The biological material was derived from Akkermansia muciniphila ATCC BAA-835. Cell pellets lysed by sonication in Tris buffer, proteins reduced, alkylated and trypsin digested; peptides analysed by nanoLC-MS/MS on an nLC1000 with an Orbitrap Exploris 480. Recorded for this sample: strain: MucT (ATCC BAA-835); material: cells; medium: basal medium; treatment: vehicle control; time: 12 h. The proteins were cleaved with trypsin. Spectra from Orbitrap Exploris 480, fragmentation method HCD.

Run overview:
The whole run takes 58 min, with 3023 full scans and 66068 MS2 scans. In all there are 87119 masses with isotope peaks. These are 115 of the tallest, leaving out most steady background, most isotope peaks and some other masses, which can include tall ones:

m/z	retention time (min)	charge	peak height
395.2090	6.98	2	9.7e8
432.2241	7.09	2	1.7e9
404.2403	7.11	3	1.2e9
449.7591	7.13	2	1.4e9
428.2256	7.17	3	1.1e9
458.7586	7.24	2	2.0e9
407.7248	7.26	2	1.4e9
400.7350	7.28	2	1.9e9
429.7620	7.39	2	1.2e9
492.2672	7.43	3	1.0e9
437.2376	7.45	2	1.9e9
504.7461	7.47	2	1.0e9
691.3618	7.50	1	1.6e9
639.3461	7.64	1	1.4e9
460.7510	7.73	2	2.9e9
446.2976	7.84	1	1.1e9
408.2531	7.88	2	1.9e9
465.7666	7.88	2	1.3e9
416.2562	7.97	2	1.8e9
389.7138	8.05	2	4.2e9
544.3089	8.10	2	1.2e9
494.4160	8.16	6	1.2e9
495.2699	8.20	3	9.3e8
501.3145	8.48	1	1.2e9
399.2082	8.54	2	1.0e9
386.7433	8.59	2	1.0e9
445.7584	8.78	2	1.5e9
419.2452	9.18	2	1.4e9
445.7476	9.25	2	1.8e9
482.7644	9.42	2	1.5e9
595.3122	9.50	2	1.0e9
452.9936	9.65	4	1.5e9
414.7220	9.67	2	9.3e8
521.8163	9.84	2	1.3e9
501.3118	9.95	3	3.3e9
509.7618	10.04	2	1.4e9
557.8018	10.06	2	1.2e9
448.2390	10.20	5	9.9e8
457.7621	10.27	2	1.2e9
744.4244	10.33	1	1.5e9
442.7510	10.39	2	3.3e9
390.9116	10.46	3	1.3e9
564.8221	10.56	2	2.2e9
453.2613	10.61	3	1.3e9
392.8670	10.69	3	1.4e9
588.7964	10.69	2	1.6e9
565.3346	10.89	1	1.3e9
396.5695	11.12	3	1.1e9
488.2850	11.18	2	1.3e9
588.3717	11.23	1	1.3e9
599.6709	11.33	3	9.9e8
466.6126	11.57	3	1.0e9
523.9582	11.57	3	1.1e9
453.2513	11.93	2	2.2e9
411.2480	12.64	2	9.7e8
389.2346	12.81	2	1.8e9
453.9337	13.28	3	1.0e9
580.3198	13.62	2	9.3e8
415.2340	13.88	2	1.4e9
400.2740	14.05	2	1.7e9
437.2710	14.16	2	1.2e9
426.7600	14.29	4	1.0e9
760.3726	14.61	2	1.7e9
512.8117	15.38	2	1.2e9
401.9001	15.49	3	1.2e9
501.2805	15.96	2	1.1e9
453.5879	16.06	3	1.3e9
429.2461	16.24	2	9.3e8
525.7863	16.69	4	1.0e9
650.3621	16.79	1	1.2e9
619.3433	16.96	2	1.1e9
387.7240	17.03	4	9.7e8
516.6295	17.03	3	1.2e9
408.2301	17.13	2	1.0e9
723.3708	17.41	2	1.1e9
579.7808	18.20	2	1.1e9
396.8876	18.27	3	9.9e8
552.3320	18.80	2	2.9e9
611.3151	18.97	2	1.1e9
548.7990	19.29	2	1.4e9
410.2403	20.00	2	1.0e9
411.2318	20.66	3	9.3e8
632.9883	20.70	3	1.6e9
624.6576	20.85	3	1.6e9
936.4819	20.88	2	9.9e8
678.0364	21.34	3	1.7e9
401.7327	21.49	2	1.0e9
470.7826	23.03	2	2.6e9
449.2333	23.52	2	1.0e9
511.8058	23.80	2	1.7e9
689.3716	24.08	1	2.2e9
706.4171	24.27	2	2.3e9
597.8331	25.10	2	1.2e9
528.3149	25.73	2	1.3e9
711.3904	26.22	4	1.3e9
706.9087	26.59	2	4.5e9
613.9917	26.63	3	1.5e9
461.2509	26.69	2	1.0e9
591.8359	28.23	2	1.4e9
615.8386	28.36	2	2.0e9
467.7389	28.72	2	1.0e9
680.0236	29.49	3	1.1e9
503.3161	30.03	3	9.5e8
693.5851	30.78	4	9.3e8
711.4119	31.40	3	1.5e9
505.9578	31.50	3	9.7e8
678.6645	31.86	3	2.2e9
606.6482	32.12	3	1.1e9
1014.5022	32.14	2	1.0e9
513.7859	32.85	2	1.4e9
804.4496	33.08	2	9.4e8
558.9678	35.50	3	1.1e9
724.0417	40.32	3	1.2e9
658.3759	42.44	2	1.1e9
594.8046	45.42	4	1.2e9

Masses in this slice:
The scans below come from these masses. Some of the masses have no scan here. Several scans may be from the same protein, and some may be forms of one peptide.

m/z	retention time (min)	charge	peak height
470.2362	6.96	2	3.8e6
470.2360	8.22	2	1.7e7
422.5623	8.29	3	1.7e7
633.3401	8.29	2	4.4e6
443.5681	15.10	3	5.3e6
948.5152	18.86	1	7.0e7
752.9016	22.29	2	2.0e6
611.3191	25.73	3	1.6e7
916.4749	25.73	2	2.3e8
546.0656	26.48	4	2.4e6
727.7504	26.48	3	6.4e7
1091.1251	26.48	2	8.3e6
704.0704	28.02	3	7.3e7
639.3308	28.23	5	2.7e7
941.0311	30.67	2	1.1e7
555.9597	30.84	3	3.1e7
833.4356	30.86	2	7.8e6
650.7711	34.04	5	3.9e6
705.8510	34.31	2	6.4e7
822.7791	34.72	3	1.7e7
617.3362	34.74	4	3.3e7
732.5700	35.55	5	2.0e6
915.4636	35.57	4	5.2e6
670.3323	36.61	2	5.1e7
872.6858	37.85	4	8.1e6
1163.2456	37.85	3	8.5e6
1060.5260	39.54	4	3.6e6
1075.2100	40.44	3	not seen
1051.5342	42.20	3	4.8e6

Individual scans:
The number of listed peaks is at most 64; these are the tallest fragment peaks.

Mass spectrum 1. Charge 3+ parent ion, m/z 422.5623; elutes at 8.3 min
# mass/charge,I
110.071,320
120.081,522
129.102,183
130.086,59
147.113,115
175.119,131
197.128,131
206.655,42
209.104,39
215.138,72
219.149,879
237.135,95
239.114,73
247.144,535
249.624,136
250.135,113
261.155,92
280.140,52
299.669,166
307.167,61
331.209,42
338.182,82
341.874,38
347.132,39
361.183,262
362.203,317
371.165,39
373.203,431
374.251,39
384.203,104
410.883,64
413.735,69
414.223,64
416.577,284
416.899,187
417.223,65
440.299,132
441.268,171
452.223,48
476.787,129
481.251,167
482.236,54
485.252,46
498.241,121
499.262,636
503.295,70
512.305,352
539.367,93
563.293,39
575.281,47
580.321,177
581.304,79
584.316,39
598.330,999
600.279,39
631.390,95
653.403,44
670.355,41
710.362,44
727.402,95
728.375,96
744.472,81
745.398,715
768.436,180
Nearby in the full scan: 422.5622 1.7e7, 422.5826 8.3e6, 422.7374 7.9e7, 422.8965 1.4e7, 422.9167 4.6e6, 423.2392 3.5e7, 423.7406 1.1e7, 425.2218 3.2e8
Possible peptides:
#1 VRALVNDHGER: high
Annotation:
110.071 → imm H
120.081 → b2-NH3 2+
175.119 → y1
249.624 → y4 2+
361.183 → y3
440.299 → b4
498.241 → y4
539.367 → b5
653.403 → b6
768.436 → b7
Looks chimeric with: VFVHTNK, charge 2, m/z 422.74; its peaks: y1 147.113, b2 247.144, y2 261.155, y3 362.203, y4 499.262, b5 584.316, y5 598.330, y6 745.398

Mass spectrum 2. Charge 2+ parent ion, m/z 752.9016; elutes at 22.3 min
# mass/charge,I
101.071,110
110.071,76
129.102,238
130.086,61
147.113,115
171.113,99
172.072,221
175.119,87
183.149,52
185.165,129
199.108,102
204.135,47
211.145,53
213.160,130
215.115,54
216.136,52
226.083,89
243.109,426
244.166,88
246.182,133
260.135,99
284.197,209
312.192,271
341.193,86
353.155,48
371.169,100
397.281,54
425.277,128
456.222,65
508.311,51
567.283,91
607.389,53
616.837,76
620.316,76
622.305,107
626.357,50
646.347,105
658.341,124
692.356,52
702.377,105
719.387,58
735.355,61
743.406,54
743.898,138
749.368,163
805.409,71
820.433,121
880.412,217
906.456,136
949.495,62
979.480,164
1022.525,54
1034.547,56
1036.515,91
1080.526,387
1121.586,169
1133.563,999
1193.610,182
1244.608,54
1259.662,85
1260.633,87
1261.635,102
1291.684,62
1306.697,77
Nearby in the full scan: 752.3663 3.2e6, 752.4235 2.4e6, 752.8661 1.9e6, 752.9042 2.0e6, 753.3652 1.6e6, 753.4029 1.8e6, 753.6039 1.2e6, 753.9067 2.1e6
Possible peptides:
#1 TPIITVMGHVDHGK: high
Annotation:
110.071 → imm H
129.102 → y1-H2O
130.086 → y1-NH3
147.113 → y1
171.113 → a2
199.108 → b2
204.135 → y2
284.197 → a3
312.192 → b3
341.193 → y3
397.281 → a4
425.277 → b4
456.222 → y4
508.311 → b5-H2O
692.356 → y6
702.377 → y13 2+
743.898 → precursor-H2O 2+
749.368 → y7
880.412 → y8
979.480 → y9
1080.526 → y10
1193.610 → y11
1306.697 → y12

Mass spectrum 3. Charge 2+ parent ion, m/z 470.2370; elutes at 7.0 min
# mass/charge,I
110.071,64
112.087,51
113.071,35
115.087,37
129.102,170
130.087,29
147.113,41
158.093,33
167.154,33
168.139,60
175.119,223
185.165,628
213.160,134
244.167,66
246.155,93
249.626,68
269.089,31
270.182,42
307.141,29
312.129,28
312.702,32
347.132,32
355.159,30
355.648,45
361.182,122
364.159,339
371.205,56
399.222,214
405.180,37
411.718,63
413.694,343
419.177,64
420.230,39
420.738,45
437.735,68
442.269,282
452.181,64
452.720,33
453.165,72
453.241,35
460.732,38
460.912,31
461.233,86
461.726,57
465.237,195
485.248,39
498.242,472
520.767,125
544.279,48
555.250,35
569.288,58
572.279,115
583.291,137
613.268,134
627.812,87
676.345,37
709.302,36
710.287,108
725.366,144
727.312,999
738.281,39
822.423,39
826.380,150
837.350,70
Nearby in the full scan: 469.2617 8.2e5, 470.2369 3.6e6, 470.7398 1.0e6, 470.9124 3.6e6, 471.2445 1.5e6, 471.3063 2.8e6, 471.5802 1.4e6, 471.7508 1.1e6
Compared with scan 1, this peptide measures about 326.21 Da lighter. The peaks in common include that scan's y1, y3, y4 and y4 2+. Moved by the same mass: scan 1's b5 to 213.160 (b2 here).
Possible peptides:
#1 LVNDHGER: high
Annotation:
110.071 → imm H
112.087 → imm R-NH3
158.093 → y1-NH3
175.119 → y1
185.165 → a2
213.160 → b2
249.626 → y4 2+
307.141 → y5 2+
355.648 → y6-NH3 2+
361.182 → y3
364.159 → y6 2+
405.180 → y7-NH3 2+
413.694 → y7 2+
461.233 → precursor-H2O 2+
461.726 → precursor-NH3 2+
498.242 → y4
613.268 → y5
709.302 → y6-H2O
710.287 → y6-NH3
727.312 → y6
826.380 → y7

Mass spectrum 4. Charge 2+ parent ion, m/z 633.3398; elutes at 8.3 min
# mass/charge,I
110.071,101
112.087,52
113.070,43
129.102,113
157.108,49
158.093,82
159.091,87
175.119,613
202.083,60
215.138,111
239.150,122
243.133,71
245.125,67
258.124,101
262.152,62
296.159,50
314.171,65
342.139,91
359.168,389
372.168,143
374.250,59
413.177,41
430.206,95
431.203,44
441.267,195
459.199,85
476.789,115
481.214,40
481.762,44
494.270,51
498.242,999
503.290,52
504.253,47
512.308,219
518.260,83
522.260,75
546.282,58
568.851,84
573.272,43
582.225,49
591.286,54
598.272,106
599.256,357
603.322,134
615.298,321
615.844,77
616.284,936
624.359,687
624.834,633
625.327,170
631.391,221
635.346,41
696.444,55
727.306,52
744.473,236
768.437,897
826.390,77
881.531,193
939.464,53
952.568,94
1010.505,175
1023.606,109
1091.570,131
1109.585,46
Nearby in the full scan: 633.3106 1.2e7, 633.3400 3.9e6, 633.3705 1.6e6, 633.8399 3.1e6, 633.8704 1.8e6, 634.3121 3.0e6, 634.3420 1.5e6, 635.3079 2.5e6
Same neutral mass as scan 1, in a different charge state and at about the same time. Shared peaks include that scan's b7, y1 and y4.
Possible peptides:
#1 VRALVNDHGER: high
Annotation:
110.071 → imm H
112.087 → imm R-NH3
157.108 → y1-H2O
158.093 → y1-NH3
175.119 → y1
239.150 → b2-NH3
481.214 → y4-NH3
481.762 → b9 2+
498.242 → y4
546.282 → b10 2+
624.834 → precursor-NH3 2+
727.306 → y6
768.437 → b7
826.390 → y7
939.464 → y8
1010.505 → y9
1091.570 → b10

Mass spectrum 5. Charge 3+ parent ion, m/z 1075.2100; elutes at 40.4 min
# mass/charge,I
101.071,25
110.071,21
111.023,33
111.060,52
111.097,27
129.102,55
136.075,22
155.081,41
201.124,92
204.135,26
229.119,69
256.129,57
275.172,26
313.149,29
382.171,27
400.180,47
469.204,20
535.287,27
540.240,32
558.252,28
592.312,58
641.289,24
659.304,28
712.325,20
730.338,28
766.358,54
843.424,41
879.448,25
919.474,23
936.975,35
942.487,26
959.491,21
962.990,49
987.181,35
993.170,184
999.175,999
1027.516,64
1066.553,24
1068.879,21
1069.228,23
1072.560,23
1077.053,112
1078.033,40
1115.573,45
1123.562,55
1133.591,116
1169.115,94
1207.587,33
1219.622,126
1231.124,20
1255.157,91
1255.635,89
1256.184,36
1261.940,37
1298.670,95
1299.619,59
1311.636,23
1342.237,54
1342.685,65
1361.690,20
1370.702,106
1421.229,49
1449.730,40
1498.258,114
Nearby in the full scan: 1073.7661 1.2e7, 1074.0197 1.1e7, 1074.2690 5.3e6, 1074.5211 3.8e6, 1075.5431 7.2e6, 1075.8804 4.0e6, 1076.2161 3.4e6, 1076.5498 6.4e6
Possible peptides:
#1 VEPGTGSSATAIVESGTIRVGMPFIC(pam)GPYAGK: fairly high
Annotation:
129.102 → y1-H2O
136.075 → imm Y
155.081 → int. PG
201.124 → a2
204.135 → y2
229.119 → b2
256.129 → int. PGT
275.172 → y3
313.149 → int. PGTG
535.287 → y5
592.312 → y6
766.358 → y7
879.448 → y8
919.474 → y17 2+
962.990 → y18 2+
999.175 → y30 3+
1027.516 → y19 2+
1077.053 → y20 2+
1123.562 → y10
1133.591 → y21 2+
1169.115 → y22 2+
1219.622 → y23 2+
1255.157 → y24 2+
1298.670 → y25 2+
1311.636 → y12
1361.690 → y27-H2O 2+
1370.702 → y27 2+
1421.229 → y28 2+
1449.730 → y29 2+
1498.258 → y30 2+

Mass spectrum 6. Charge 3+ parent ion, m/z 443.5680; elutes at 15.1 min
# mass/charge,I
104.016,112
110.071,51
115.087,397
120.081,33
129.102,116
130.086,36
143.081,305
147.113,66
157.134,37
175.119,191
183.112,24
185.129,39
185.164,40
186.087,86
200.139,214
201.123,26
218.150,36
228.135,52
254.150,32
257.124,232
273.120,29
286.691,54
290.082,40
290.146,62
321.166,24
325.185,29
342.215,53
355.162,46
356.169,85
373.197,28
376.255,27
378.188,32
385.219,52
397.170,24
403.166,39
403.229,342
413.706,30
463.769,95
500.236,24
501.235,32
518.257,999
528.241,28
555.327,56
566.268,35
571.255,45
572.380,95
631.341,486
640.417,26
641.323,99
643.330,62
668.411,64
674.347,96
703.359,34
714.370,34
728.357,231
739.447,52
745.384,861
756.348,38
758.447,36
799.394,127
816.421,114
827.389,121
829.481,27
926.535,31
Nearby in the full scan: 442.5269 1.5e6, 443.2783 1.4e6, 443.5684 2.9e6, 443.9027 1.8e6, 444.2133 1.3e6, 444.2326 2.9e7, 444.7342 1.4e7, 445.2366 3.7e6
Possible peptides:
#1 C(pam)DLPAADPVKTK: low
Annotation:
129.102 → y1-H2O
130.086 → y1-NH3
147.113 → y1
286.691 → y5 2+
290.082 → b2
376.255 → y3
403.166 → b3
463.769 → y9 2+
571.255 → b5
572.380 → y5
758.447 → y7
829.481 → y8
926.535 → y9

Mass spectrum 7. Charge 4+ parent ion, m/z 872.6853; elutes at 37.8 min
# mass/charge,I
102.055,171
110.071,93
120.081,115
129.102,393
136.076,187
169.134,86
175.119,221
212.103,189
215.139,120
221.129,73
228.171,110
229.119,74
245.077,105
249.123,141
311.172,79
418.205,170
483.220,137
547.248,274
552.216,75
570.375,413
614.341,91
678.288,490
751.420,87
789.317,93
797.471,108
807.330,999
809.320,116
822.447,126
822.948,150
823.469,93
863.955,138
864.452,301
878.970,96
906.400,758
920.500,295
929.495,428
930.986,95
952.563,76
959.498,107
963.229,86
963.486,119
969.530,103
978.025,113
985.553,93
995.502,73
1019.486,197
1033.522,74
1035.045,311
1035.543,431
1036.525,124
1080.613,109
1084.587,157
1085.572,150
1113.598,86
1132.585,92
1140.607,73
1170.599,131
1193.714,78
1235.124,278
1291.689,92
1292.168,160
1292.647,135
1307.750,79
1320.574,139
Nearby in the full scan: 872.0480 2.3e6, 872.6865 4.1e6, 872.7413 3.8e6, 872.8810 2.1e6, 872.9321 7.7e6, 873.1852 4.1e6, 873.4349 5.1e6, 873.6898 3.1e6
Possible peptides:
#1 VKKVGPGMPVEITGFSETPNVGDELVEMENER: fairly high
Annotation:
102.055 → imm E
120.081 → imm F
175.119 → y1
212.103 → int. PN
215.139 → int. IT
228.171 → b2
229.119 → int. VE
245.077 → int. DE
311.172 → int. PNV
418.205 → y3
483.220 → int. PNVGD
547.248 → y4
678.288 → y5
789.317 → y6-H2O
797.471 → b8
807.330 → y6
878.970 → b17 2+
906.400 → y7
929.495 → b18 2+
978.025 → b19 2+
1019.486 → y8
1035.045 → b20 2+
1035.543 → b20 2+ isotope
1170.599 → b23 2+
1235.124 → b24 2+
1320.574 → y11

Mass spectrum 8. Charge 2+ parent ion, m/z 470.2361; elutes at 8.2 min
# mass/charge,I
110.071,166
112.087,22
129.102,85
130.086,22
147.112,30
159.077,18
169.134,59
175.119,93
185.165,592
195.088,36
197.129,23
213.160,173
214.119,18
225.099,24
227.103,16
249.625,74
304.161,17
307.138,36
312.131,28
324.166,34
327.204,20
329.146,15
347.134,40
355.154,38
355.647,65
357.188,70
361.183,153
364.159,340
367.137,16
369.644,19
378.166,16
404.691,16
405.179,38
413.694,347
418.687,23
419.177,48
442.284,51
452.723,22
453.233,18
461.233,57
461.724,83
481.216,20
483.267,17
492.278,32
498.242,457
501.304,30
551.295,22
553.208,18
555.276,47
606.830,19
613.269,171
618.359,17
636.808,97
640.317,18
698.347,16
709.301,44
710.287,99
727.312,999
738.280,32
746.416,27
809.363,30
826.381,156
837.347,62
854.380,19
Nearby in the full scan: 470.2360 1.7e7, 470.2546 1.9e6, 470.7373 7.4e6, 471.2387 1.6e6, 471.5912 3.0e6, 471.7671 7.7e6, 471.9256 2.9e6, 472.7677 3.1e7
The same precursor as scan 3. Shared peaks include scan 3's y4, y4 2+, y5, y5 2+, y6, y6 2+, y7 and y7 2+.
Possible peptides:
#1 LVNDHGER: high
Annotation:
110.071 → imm H
112.087 → imm R-NH3
175.119 → y1
185.165 → a2
195.088 → int. HG
213.160 → b2
214.119 → int. VN
249.625 → y4 2+
304.161 → y2
307.138 → y5 2+
327.204 → b3
329.146 → int. VND
355.154 → y6-H2O 2+
355.647 → y6-NH3 2+
361.183 → y3
364.159 → y6 2+
367.137 → int. NDH
404.691 → y7-H2O 2+
405.179 → y7-NH3 2+
413.694 → y7 2+
461.233 → precursor-H2O 2+
461.724 → precursor-NH3 2+
481.216 → y4-NH3
498.242 → y4
613.269 → y5
709.301 → y6-H2O
710.287 → y6-NH3
727.312 → y6
826.381 → y7

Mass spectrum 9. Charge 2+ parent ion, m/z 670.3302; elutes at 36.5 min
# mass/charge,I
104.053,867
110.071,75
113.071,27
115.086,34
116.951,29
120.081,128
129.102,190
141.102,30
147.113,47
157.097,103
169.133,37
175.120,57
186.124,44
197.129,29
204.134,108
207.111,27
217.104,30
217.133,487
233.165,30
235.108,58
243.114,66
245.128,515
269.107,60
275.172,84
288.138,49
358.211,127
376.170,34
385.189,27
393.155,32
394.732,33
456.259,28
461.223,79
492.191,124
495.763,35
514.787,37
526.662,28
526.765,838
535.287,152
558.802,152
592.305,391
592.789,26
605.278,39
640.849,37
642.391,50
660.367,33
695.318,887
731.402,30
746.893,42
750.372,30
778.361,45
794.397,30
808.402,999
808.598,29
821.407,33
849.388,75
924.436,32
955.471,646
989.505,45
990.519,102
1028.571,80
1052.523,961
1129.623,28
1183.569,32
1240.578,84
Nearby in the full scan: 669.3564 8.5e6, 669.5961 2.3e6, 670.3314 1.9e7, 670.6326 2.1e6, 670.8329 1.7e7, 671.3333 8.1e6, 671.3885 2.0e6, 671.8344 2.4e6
Compared with scan 5, this peptide measures about 1883.96 Da lighter. Recurring here: that scan's y2, y3, y5 and y6.
Possible peptides:
#1 VGMPFICGPYAGK: high
Annotation:
104.053 → imm M
120.081 → imm F
129.102 → a2
147.113 → y1
157.097 → b2
186.124 → y2-H2O
204.134 → y2
207.111 → int. YA-CO
217.133 → int. PF-CO
235.108 → int. YA
245.128 → int. PF
275.172 → y3
288.138 → b3
358.211 → int. PFI
376.170 → int. MPF
385.189 → b4
461.223 → int. PFIC
526.765 → y10 2+
535.287 → y5
592.305 → y6
695.318 → y7
808.402 → y8
955.471 → y9
1052.523 → y10
1183.569 → y11
1240.578 → y12
Looks chimeric with: MHADLEKLLSLGKITPSLAEKLDR, charge 4, m/z 670.38; its peaks: y1 175.120, b2 269.107, y5 660.367, y6 731.402, y9 1028.571, y10 1129.623

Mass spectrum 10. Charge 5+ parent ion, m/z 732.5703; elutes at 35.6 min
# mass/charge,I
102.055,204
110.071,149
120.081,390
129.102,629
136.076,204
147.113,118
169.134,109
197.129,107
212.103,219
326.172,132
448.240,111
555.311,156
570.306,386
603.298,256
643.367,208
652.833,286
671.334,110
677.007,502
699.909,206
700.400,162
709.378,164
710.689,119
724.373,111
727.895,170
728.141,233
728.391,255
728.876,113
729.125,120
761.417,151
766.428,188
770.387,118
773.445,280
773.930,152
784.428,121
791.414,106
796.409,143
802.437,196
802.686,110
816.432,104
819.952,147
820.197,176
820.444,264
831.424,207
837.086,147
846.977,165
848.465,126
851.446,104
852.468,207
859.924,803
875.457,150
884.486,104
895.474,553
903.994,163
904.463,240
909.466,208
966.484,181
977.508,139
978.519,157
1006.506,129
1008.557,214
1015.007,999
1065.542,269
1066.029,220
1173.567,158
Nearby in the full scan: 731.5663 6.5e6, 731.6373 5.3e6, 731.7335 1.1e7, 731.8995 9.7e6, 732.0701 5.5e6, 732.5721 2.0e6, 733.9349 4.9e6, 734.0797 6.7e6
Possible peptides:
#1 KVGPGMPVEITGFSETPNVGDELVEMENERAAKK: fairly high
Annotation:
102.055 → imm E
120.081 → imm F
129.102 → y1-H2O
147.113 → y1
169.134 → int. PV-CO
197.129 → int. PV
212.103 → int. PN
326.172 → int. PVE
448.240 → b9 2+
555.311 → b11 2+
570.306 → b6
603.298 → y10 2+
652.833 → y11 2+
677.007 → y18 3+
709.378 → y12 2+
710.689 → y19 3+
766.428 → b8
859.924 → y15 2+
895.474 → b9
909.466 → y16 2+
966.484 → y17 2+
1008.557 → b10
1015.007 → y18 2+
1173.567 → y21 2+

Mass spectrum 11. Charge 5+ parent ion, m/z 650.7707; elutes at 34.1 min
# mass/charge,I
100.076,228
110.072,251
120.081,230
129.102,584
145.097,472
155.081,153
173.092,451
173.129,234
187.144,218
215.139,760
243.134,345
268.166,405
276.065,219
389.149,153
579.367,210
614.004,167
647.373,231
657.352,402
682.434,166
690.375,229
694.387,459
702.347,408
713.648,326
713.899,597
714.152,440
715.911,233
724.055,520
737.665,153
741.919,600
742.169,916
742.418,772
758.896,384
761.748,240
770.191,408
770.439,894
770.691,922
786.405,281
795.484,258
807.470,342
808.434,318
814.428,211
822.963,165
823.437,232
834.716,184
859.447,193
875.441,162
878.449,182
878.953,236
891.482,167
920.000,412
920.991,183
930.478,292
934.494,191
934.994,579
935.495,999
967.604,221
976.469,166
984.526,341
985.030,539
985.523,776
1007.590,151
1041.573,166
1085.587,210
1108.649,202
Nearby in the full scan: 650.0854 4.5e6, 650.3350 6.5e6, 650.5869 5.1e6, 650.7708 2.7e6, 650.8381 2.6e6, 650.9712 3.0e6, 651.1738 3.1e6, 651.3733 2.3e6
Possible peptides:
#1 ATLITRTPIITVMGHVDHGKTSLLDYIRK: high
Annotation:
110.072 → imm H
129.102 → y1-H2O
145.097 → a2
155.081 → b2-H2O
173.092 → b2
268.166 → b3-H2O
579.367 → y4
647.373 → y11 2+
657.352 → y17 3+
690.375 → y18 3+
694.387 → y5
715.911 → y12 2+
724.055 → y19 3+
761.748 → y20 3+
807.470 → y6
814.428 → y14-NH3 2+
822.963 → y14 2+
891.482 → y15 2+
920.000 → y16 2+
967.604 → b9
985.523 → y17 2+
1007.590 → y8
1085.587 → y19 2+
1108.649 → y9

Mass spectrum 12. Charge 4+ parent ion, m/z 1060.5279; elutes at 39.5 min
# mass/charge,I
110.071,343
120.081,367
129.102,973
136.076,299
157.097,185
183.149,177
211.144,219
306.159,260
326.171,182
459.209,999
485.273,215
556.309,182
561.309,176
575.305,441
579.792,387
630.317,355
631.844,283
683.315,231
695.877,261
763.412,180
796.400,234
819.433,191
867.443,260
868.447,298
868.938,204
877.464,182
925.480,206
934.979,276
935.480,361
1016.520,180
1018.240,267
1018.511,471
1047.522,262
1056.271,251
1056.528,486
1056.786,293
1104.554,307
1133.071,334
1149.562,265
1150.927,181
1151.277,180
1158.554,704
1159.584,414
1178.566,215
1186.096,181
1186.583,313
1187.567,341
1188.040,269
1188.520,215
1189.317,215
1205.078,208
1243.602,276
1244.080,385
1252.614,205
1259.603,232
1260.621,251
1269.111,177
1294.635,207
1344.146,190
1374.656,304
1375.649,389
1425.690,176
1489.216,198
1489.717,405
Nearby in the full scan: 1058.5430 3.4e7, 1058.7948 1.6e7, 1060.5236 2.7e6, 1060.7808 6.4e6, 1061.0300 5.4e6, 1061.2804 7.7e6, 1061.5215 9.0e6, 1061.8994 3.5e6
Possible peptides:
#1 VAKGEAGGITQHIGAYTVDYNGSTLTFLDTPGHAIFTEMR: fairly high
Annotation:
110.071 → imm H
120.081 → imm F
136.076 → imm Y
306.159 → y2
485.273 → b5
556.309 → b6
575.305 → b12 2+
579.792 → y10 2+
630.317 → y11 2+
631.844 → b13 2+
683.315 → y5
695.877 → b15 2+
796.400 → y6
819.433 → b17-NH3 2+
867.443 → y7
868.447 → b18-H2O 2+
868.938 → b18-NH3 2+
877.464 → b18 2+
934.979 → b19 2+
935.480 → b19 2+ isotope
1016.520 → b20 2+
1047.522 → y19 2+
1056.271 → precursor-NH3 4+
1056.528 → precursor-NH3 4+ isotope
1056.786 → precursor-NH3 4+ 2nd isotope
1104.554 → y20 2+
1158.554 → y10
1186.096 → y21 2+
1187.567 → b24-NH3 2+
1243.602 → y22 2+
1252.614 → b25 2+
1259.603 → y11
1294.635 → b26-NH3 2+
1374.656 → y12
1375.649 → y12 isotope
1489.216 → y27 2+
1489.717 → y27 2+ isotope

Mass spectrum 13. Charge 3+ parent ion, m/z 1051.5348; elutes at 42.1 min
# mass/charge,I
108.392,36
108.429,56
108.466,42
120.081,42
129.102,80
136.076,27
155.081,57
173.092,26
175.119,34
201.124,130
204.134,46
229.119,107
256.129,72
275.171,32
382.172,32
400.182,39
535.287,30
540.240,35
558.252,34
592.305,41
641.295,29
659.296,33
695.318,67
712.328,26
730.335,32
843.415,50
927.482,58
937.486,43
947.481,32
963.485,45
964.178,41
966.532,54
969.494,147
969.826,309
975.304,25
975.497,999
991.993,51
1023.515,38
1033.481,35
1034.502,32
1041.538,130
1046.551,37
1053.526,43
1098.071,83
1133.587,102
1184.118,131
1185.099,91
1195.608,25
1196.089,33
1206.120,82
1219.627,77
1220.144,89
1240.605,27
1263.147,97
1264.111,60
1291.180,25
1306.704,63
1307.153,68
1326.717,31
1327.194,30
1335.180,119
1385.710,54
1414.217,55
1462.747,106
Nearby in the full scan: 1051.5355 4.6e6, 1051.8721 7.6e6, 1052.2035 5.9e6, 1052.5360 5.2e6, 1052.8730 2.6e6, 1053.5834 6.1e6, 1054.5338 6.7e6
Compared with scan 5, this peptide measures about 71.03 Da lighter. The peaks in common include scan 5's b2, y2, y3, y5 and y6. Shifted by that mass, divided by the ion's charge: that scan's y7 to 695.318, y12 to 1240.605, y18 2+ to 927.482, y19 2+ to 991.993, y20 2+ to 1041.538.
Possible peptides:
#1 VEPGTGSSATAIVESGTIRVGMPFICGPYAGK: high
Annotation:
120.081 → imm F
129.102 → y1-H2O
136.076 → imm Y
201.124 → a2
204.134 → y2
229.119 → b2
256.129 → int. PGT
275.171 → y3
400.182 → int. PGTGS
535.287 → y5
592.305 → y6
695.318 → y7
927.482 → y18 2+
975.497 → y30 3+
991.993 → y19 2+
1041.538 → y20 2+
1053.526 → b12-H2O
1098.071 → y21 2+
1133.587 → y22 2+
1184.118 → y23 2+
1219.627 → y24 2+
1240.605 → y12
1263.147 → y25 2+
1335.180 → y27 2+
1385.710 → y28 2+
1414.217 → y29 2+
1462.747 → y30 2+

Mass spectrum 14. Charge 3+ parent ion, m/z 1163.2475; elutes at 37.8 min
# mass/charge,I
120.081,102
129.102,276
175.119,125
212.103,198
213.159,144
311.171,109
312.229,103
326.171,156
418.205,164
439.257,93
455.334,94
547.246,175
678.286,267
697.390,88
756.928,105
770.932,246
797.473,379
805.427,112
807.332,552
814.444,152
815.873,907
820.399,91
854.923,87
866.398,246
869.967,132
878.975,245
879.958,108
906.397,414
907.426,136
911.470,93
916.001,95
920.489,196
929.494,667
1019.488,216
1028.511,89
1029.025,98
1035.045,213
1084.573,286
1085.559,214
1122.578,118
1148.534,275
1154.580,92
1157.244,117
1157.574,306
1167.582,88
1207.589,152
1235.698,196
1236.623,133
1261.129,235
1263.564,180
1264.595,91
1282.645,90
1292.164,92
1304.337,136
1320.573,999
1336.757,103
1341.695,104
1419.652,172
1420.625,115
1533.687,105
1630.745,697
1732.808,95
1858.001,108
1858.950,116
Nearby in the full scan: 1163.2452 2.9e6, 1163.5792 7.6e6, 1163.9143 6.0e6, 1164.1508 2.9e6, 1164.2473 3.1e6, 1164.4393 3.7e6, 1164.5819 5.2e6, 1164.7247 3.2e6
The same neutral mass as scan 7, at another charge and at about the same time. Shared peaks include scan 7's y1, y3, y4, y5, y6, y7, y8 and y11.
Possible peptides:
#1 VKKVGPGMPVEITGFSETPNVGDELVEMENER: high
Annotation:
120.081 → imm F
175.119 → y1
212.103 → int. PN
213.159 → int. LV
311.171 → int. PNV
326.171 → int. PVE
418.205 → y3
439.257 → b9-NH3 2+
455.334 → b4
547.246 → y4
678.286 → y5
697.390 → b14 2+
770.932 → b15 2+
797.473 → b8
805.427 → b16-H2O 2+
807.332 → y6
814.444 → b16 2+
815.873 → y14 2+
866.398 → y15 2+
869.967 → b17-H2O 2+
878.975 → b17 2+
906.397 → y7
920.489 → b18-H2O 2+
929.494 → b18 2+
1019.488 → y8
1035.045 → b20 2+
1084.573 → b21 2+
1148.534 → y9
1157.244 → precursor-H2O 3+
1157.574 → precursor-NH3 3+
1235.698 → b12
1263.564 → y10
1282.645 → b25-H2O 2+
1320.573 → y11
1336.757 → b13
1419.652 → y12
1533.687 → y13
1630.745 → y14
1858.001 → b18

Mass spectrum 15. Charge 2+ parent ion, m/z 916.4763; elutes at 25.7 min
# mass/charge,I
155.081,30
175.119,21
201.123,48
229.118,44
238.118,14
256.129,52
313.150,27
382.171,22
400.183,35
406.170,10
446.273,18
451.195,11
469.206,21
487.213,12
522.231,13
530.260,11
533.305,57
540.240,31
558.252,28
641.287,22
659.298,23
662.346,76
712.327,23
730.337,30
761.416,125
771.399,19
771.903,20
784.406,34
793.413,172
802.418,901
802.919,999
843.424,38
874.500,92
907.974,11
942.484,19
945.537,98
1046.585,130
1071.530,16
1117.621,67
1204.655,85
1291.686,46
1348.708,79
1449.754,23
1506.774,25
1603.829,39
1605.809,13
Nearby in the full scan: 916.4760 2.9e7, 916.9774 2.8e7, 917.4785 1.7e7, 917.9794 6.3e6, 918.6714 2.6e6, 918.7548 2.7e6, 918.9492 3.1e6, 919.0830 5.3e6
Possible peptides:
#1 VEPGTGSSATAIVESGTIR: high
Annotation:
155.081 → int. PG
175.119 → y1
201.123 → a2
229.118 → b2
238.118 → int. PGT-H2O
256.129 → int. PGT
313.150 → int. PGTG
400.183 → int. PGTGS
446.273 → y4
487.213 → int. PGTGSS
533.305 → y5
662.346 → y6
761.416 → y7
793.413 → y17-H2O 2+
802.418 → y17 2+
802.919 → y17 2+ isotope
874.500 → y8
945.537 → y9
1046.585 → y10
1071.530 → b12
1117.621 → y11
1204.655 → y12
1291.686 → y13
1348.708 → y14
1449.754 → y15
1506.774 → y16
1603.829 → y17

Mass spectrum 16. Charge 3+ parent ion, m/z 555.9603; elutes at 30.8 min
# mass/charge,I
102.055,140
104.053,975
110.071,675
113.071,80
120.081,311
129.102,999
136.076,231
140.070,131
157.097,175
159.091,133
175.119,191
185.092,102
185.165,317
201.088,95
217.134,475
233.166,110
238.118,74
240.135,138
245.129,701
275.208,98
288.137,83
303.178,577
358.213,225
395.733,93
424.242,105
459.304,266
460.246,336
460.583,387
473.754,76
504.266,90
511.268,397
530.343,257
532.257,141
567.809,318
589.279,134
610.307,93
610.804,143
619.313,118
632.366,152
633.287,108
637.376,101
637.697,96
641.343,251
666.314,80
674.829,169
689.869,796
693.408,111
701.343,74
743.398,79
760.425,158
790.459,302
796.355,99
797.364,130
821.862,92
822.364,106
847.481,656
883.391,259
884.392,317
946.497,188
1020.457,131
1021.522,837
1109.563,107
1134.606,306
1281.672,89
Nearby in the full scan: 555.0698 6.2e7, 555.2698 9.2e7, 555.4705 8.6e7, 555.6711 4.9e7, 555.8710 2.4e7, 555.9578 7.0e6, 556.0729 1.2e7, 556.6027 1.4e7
Relative to scan 9, the neutral mass is about 326.21 Da heavier. Shared peaks include scan 9's b2 and b3. Moved by the same mass, divided by the ion's charge: that scan's y2 to 530.343 (y5 here), y7 to 1021.522 (y9 here), y8 to 1134.606 (y10 here), y9 to 1281.672 (y11 here), y10 2+ to 689.869 (y12 2+ here).
Possible peptides:
#1 VGMPFIC(pam)GPYAGKVR: fairly high
Annotation:
104.053 → imm M
120.081 → imm F
129.102 → a2
136.076 → imm Y
157.097 → b2
175.119 → y1
217.134 → int. PF-CO
245.129 → int. PF
288.137 → b3
358.213 → int. PFI
395.733 → y7 2+
424.242 → y8 2+
459.304 → y4
460.246 → y12 3+
460.583 → y12 3+ isotope
504.266 → a5
511.268 → y9 2+
530.343 → y5
532.257 → b5
567.809 → y10 2+
589.279 → int. PFIC(pam)G
641.343 → y11 2+
689.869 → y12 2+
693.408 → y6
790.459 → y7
847.481 → y8
1021.522 → y9
1134.606 → y10
1281.672 → y11

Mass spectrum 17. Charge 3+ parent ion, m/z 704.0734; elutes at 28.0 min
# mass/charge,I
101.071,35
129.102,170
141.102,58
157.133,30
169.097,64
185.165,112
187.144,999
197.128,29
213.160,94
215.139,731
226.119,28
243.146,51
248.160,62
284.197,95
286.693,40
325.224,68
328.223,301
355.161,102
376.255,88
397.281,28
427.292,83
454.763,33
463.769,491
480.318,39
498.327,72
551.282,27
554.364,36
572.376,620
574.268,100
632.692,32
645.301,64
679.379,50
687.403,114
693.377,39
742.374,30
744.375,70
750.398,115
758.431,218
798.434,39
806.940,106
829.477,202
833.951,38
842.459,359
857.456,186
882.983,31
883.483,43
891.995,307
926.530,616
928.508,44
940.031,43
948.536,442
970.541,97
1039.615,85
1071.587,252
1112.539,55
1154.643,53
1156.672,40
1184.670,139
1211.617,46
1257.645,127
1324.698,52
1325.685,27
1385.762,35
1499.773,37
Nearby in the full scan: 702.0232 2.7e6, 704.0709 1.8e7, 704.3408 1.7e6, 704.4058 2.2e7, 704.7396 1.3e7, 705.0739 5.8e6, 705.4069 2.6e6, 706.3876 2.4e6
Possible peptides:
#1 TIIVAINKCDLPAADPVKTK: high
Annotation:
129.102 → y1-H2O
141.102 → int. PA-CO
169.097 → int. PA
185.165 → int. IV-CO
187.144 → a2
197.128 → b2-H2O
213.160 → int. IV
215.139 → b2
243.146 → int. NK
248.160 → y2
284.197 → int. IVA
286.693 → y5 2+
325.224 → int. PVK
328.223 → b3
355.161 → int. PAAD
376.255 → y3
397.281 → int. IIVA
427.292 → b4
454.763 → y9-H2O 2+
463.769 → y9 2+
480.318 → b5-H2O
498.327 → b5
551.282 → int. PAADPV
554.364 → y5-H2O
572.376 → y5
632.692 → y18 3+
687.403 → y6
693.377 → y13 2+
750.398 → y14 2+
798.434 → y15-NH3 2+
806.940 → y15 2+
829.477 → y8
833.951 → y16-NH3 2+
842.459 → y16 2+
882.983 → y17-H2O 2+
883.483 → y17-NH3 2+
891.995 → y17 2+
926.530 → y9
948.536 → y18 2+
1039.615 → y10
1071.587 → b10
1154.643 → y11
1156.672 → a11
1184.670 → b11
1257.645 → y12

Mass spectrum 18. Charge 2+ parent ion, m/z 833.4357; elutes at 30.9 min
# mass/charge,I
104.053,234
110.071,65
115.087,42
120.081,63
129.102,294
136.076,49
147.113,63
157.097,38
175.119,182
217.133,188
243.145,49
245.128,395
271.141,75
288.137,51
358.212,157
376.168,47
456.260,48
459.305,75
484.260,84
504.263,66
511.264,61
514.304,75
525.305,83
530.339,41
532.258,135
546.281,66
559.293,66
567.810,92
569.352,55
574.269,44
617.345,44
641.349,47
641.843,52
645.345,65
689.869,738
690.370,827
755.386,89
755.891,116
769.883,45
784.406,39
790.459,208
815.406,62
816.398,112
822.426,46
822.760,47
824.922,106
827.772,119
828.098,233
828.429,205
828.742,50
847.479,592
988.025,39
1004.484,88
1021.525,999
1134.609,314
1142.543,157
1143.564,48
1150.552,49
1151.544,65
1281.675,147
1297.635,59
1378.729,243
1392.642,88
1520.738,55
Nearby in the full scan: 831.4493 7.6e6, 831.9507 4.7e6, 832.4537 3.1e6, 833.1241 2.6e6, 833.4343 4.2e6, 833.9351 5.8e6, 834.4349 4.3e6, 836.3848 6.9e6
The same neutral mass as scan 16, at another charge and at about the same time. The peaks in common include scan 16's y8, y9, y9 2+, y10, y10 2+, y11, y11 2+ and y12 2+.
Possible peptides:
#1 VGMPFIC(pam)GPYAGKVR: fairly high
Annotation:
104.053 → imm M
120.081 → imm F
129.102 → a2
136.076 → imm Y
157.097 → b2
175.119 → y1
217.133 → int. PF-CO
245.128 → int. PF
288.137 → b3
358.212 → int. PFI
376.168 → int. MPF
459.305 → y4
504.263 → a5
511.264 → y9 2+
530.339 → y5
532.258 → b5
559.293 → y10-NH3 2+
567.810 → y10 2+
617.345 → a6
641.349 → y11 2+
645.345 → b6
689.869 → y12 2+
690.370 → y12 2+ isotope
755.386 → y13 2+
755.891 → y13 2+ isotope
790.459 → y7
824.922 → precursor-NH3 2+
847.479 → y8
1021.525 → y9
1134.609 → y10
1281.675 → y11
1378.729 → y12

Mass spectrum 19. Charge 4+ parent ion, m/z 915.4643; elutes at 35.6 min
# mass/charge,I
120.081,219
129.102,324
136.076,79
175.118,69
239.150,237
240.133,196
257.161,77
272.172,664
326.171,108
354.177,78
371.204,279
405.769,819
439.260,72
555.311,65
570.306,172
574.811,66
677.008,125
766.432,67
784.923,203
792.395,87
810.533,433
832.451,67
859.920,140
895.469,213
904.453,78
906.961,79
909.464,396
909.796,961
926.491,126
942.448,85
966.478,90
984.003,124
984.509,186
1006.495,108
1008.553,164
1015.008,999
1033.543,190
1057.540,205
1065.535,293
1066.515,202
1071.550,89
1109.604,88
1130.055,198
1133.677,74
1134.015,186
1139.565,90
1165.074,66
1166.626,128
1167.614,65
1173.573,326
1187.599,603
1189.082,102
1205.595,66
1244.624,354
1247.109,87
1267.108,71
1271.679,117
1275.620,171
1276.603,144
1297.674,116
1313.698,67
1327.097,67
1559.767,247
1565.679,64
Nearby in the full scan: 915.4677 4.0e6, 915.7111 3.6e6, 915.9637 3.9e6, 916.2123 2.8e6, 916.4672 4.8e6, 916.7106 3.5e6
Same neutral mass as scan 10, in a different charge state and at about the same time. The peaks in common include that scan's b10, b11 2+, y15 2+, y16 2+, y17 2+, y18 2+, y18 3+ and y21 2+.
Possible peptides:
#1 KVGPGMPVEITGFSETPNVGDELVEMENERAAKK: fairly high
Annotation:
120.081 → imm F
129.102 → y1-H2O
326.171 → int. PVE
439.260 → b5
555.311 → b11 2+
570.306 → b6
574.811 → b12-H2O 2+
677.008 → y18 3+
766.432 → b8
859.920 → y15 2+
895.469 → b9
909.464 → y16 2+
966.478 → y17 2+
1006.495 → y18-NH3 2+
1008.553 → b10
1015.008 → y18 2+
1065.535 → y19 2+
1109.604 → b11
1130.055 → y20 2+
1165.074 → y21-NH3 2+
1166.626 → b12
1173.573 → y21 2+
1187.599 → y10-H2O
1205.595 → y10
1247.109 → y22 2+
1267.108 → y23-NH3 2+
1275.620 → y23 2+
1313.698 → b13

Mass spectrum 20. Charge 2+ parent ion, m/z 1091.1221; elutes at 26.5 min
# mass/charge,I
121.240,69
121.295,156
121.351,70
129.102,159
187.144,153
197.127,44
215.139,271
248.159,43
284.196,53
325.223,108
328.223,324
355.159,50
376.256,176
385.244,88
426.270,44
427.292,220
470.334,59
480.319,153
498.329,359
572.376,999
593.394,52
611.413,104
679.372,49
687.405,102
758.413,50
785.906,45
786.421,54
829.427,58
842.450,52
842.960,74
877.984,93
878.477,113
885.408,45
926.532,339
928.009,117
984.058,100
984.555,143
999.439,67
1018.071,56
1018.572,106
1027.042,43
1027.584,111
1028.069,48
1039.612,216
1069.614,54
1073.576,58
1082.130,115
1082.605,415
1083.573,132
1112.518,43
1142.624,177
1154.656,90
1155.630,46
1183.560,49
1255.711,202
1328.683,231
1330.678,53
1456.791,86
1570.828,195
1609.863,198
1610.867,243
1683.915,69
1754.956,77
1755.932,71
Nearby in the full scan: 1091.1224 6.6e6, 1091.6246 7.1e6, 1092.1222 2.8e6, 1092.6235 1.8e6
Compared with scan 17, this peptide measures about 71.03 Da heavier. Shared peaks include that scan's b5, y2, y3, y5, y6, y9, y10 and y11. Shifted by that mass, divided by the ion's charge: scan 17's b10 to 1142.624, b11 to 1255.711, y12 to 1328.683, y14 2+ to 785.906, y15 2+ to 842.450.
Possible peptides:
#1 TIIVAINKC(pam)DLPAADPVKTK: fairly high
Annotation:
129.102 → y1-H2O
187.144 → a2
197.127 → b2-H2O
215.139 → b2
248.159 → y2
284.196 → int. IVA
325.223 → int. PVK
328.223 → b3
355.159 → int. PAAD
376.256 → y3
426.270 → int. PVKT
427.292 → b4
470.334 → a5
480.319 → b5-H2O
498.329 → b5
572.376 → y5
593.394 → b6-H2O
611.413 → b6
687.405 → y6
785.906 → y14 2+
842.450 → y15 2+
877.984 → y16 2+
926.532 → y9
984.058 → y18 2+
984.555 → y18 2+ isotope
1018.071 → b19 2+
1018.572 → b19 2+ isotope
1027.584 → b9
1039.612 → y10
1082.130 → precursor-H2O 2+
1082.605 → precursor-NH3 2+
1142.624 → b10
1154.656 → y11
1255.711 → b11
1328.683 → y12
1456.791 → y13
1570.828 → y14
1609.863 → b15
1610.867 → b15 isotope
1683.915 → y15
1754.956 → y16

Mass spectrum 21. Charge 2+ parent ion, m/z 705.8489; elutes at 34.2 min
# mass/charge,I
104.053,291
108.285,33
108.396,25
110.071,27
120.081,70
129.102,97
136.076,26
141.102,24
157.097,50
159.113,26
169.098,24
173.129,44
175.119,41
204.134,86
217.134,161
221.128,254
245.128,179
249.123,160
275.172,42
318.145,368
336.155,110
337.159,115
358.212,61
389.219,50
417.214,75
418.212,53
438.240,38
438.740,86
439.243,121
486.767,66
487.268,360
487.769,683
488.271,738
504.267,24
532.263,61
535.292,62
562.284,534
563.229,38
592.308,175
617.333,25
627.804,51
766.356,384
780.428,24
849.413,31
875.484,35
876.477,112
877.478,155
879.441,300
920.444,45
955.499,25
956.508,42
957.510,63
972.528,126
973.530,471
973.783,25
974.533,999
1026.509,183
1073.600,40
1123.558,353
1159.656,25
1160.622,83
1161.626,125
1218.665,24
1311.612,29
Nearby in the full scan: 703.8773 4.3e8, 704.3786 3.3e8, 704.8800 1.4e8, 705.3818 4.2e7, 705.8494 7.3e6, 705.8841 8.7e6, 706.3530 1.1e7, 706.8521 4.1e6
Relative to scan 9, this peptide measures about 71.04 Da heavier. The peaks in common include scan 9's b2, y2, y3, y5 and y6. Moved by the same mass, divided by the ion's charge: that scan's y7 to 766.356, y8 to 879.441, y9 to 1026.509, y10 to 1123.558, y10 2+ to 562.284.
Possible peptides:
#1 VGMPFIC(pam)GPYAGK: fairly high
Annotation:
104.053 → imm M
120.081 → imm F
129.102 → a2
136.076 → imm Y
157.097 → b2
204.134 → y2
275.172 → y3
318.145 → int. GPY
358.212 → int. PFI
438.240 → y4
504.267 → a5
532.263 → b5
535.292 → y5
562.284 → y10 2+
592.308 → y6
627.804 → y11 2+
766.356 → y7
879.441 → y8
1026.509 → y9
1123.558 → y10
1311.612 → y12

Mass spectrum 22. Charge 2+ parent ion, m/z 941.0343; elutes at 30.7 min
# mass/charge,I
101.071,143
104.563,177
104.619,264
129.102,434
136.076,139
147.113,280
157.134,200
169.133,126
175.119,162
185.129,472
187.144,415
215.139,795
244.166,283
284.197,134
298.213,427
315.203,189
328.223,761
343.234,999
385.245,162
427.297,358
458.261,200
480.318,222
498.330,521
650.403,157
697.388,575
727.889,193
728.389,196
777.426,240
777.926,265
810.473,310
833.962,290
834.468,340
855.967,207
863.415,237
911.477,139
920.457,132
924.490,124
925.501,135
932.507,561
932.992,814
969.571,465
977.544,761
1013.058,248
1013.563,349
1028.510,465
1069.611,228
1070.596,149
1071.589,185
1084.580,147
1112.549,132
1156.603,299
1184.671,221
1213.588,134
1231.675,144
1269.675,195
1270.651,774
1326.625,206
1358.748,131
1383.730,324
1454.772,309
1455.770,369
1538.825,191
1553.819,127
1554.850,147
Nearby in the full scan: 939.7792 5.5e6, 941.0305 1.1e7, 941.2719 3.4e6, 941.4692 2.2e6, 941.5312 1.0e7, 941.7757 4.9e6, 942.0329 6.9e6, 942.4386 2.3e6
Compared with scan 17, the neutral mass is about 229.14 Da lighter. Recurring here: that scan's b2, b3, b5, b10 and b11. Moved by the same mass: that scan's y3 to 147.113 (y1 here), y5 to 343.234 (y3 here), y6 to 458.261 (y4 here), y9 to 697.388 (y7 here), y10 to 810.473 (y8 here).
Possible peptides:
#1 TIIVAINKCDLPAADPVK: high
Annotation:
129.102 → y1-H2O
147.113 → y1
157.134 → int. AI-CO
185.129 → int. AI
187.144 → a2
215.139 → b2
284.197 → int. IVA
328.223 → b3
343.234 → y3
458.261 → y4
480.318 → b5-H2O
498.330 → b5
697.388 → y7
727.889 → y14 2+
728.389 → y14 2+ isotope
777.426 → y15 2+
777.926 → y15 2+ isotope
810.473 → y8
833.962 → y16 2+
834.468 → y16 2+ isotope
925.501 → y9
1028.510 → y10
1071.589 → b10
1156.603 → y11
1184.671 → b11
1270.651 → y12
1383.730 → y13
1454.772 → y14
1455.770 → y14 isotope
1538.825 → b15

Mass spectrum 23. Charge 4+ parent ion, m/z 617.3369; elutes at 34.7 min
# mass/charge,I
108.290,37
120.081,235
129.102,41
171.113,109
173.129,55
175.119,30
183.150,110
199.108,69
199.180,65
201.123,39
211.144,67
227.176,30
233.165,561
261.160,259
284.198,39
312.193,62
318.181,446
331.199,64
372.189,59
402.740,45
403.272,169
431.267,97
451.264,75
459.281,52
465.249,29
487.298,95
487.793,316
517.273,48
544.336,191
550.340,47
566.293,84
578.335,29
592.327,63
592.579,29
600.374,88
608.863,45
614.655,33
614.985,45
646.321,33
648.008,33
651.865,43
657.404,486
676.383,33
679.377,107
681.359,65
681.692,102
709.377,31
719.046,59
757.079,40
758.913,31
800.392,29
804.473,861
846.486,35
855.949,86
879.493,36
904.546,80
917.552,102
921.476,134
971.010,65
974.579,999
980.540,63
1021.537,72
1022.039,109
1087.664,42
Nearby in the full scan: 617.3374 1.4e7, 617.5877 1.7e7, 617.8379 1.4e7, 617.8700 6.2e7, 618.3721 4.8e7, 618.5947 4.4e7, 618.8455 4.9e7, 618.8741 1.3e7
Possible peptides:
#1 TPIITVMGHVDHGKTSLLDYIR: high
Annotation:
171.113 → a2
175.119 → y1
199.108 → b2
284.198 → a3
312.193 → b3
451.264 → y3
566.293 → y4
614.655 → y16 3+
614.985 → y16 3+ isotope
651.865 → y11 2+
679.377 → y5
681.359 → y18 3+
681.692 → y18 3+ isotope
709.377 → y12 2+
719.046 → y19 3+
758.913 → y13 2+
855.949 → y15 2+
879.493 → y7
921.476 → y16 2+
971.010 → y17 2+
980.540 → y8
1021.537 → y18 2+
1022.039 → y18 2+ isotope
Looks chimeric with: FLGLFGIRPSK, charge 2, m/z 617.87; its peaks: b2 261.160, b3 318.181, y3 331.199, b4 431.267, y4 487.298, b5 578.335, y6 657.404, y7 804.473, b8 904.546, y9 974.579, y10 1087.664

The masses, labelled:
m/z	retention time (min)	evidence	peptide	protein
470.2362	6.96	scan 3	LVNDHGER	infB
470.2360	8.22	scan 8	LVNDHGER	infB
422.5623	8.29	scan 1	VRALVNDHGER	infB
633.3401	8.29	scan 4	VRALVNDHGER	infB
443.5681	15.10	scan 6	C(pam)DLPAADPVKTK (only a guess)	infB, if the peptide is right
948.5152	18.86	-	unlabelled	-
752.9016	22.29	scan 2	TPIITVMGHVDHGK	infB
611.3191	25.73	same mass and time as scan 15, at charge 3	VEPGTGSSATAIVESGTIR	infB
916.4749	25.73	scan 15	VEPGTGSSATAIVESGTIR	infB
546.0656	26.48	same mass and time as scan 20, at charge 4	TIIVAINKC(pam)DLPAADPVKTK	infB
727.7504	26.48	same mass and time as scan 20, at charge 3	TIIVAINKC(pam)DLPAADPVKTK	infB
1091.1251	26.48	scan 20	TIIVAINKC(pam)DLPAADPVKTK	infB
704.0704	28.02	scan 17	TIIVAINKCDLPAADPVKTK	infB
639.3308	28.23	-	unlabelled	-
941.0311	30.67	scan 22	TIIVAINKCDLPAADPVK	infB
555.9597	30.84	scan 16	VGMPFIC(pam)GPYAGKVR	infB
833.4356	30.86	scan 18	VGMPFIC(pam)GPYAGKVR	infB
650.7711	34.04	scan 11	ATLITRTPIITVMGHVDHGKTSLLDYIRK	infB
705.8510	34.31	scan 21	VGMPFIC(pam)GPYAGK	infB
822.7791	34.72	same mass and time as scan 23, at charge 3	TPIITVMGHVDHGKTSLLDYIR	infB
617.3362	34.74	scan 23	TPIITVMGHVDHGKTSLLDYIR	infB
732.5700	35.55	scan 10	KVGPGMPVEITGFSETPNVGDELVEMENERAAKK	infB
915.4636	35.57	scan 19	KVGPGMPVEITGFSETPNVGDELVEMENERAAKK	infB
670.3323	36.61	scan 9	VGMPFICGPYAGK	infB
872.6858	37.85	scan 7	VKKVGPGMPVEITGFSETPNVGDELVEMENER	infB
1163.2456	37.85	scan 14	VKKVGPGMPVEITGFSETPNVGDELVEMENER	infB
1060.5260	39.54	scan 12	VAKGEAGGITQHIGAYTVDYNGSTLTFLDTPGHAIFTEMR	infB
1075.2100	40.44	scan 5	VEPGTGSSATAIVESGTIRVGMPFIC(pam)GPYAGK	infB
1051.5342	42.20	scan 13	VEPGTGSSATAIVESGTIRVGMPFICGPYAGK	infB

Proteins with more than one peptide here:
- Scans 1, 2, 3, 4, 5, 7, 8, 9, 10, 11, 12, 13, 14, 15, 16, 17, 18, 19, 20, 21, 22 and 23: 14 peptides of Translation initiation factor IF-2 (infB, B2UQQ3). These scans cover residues 179-207, 210-249, 286-305 and 368-446 of its 683 residues. Scan 6 may belong here too.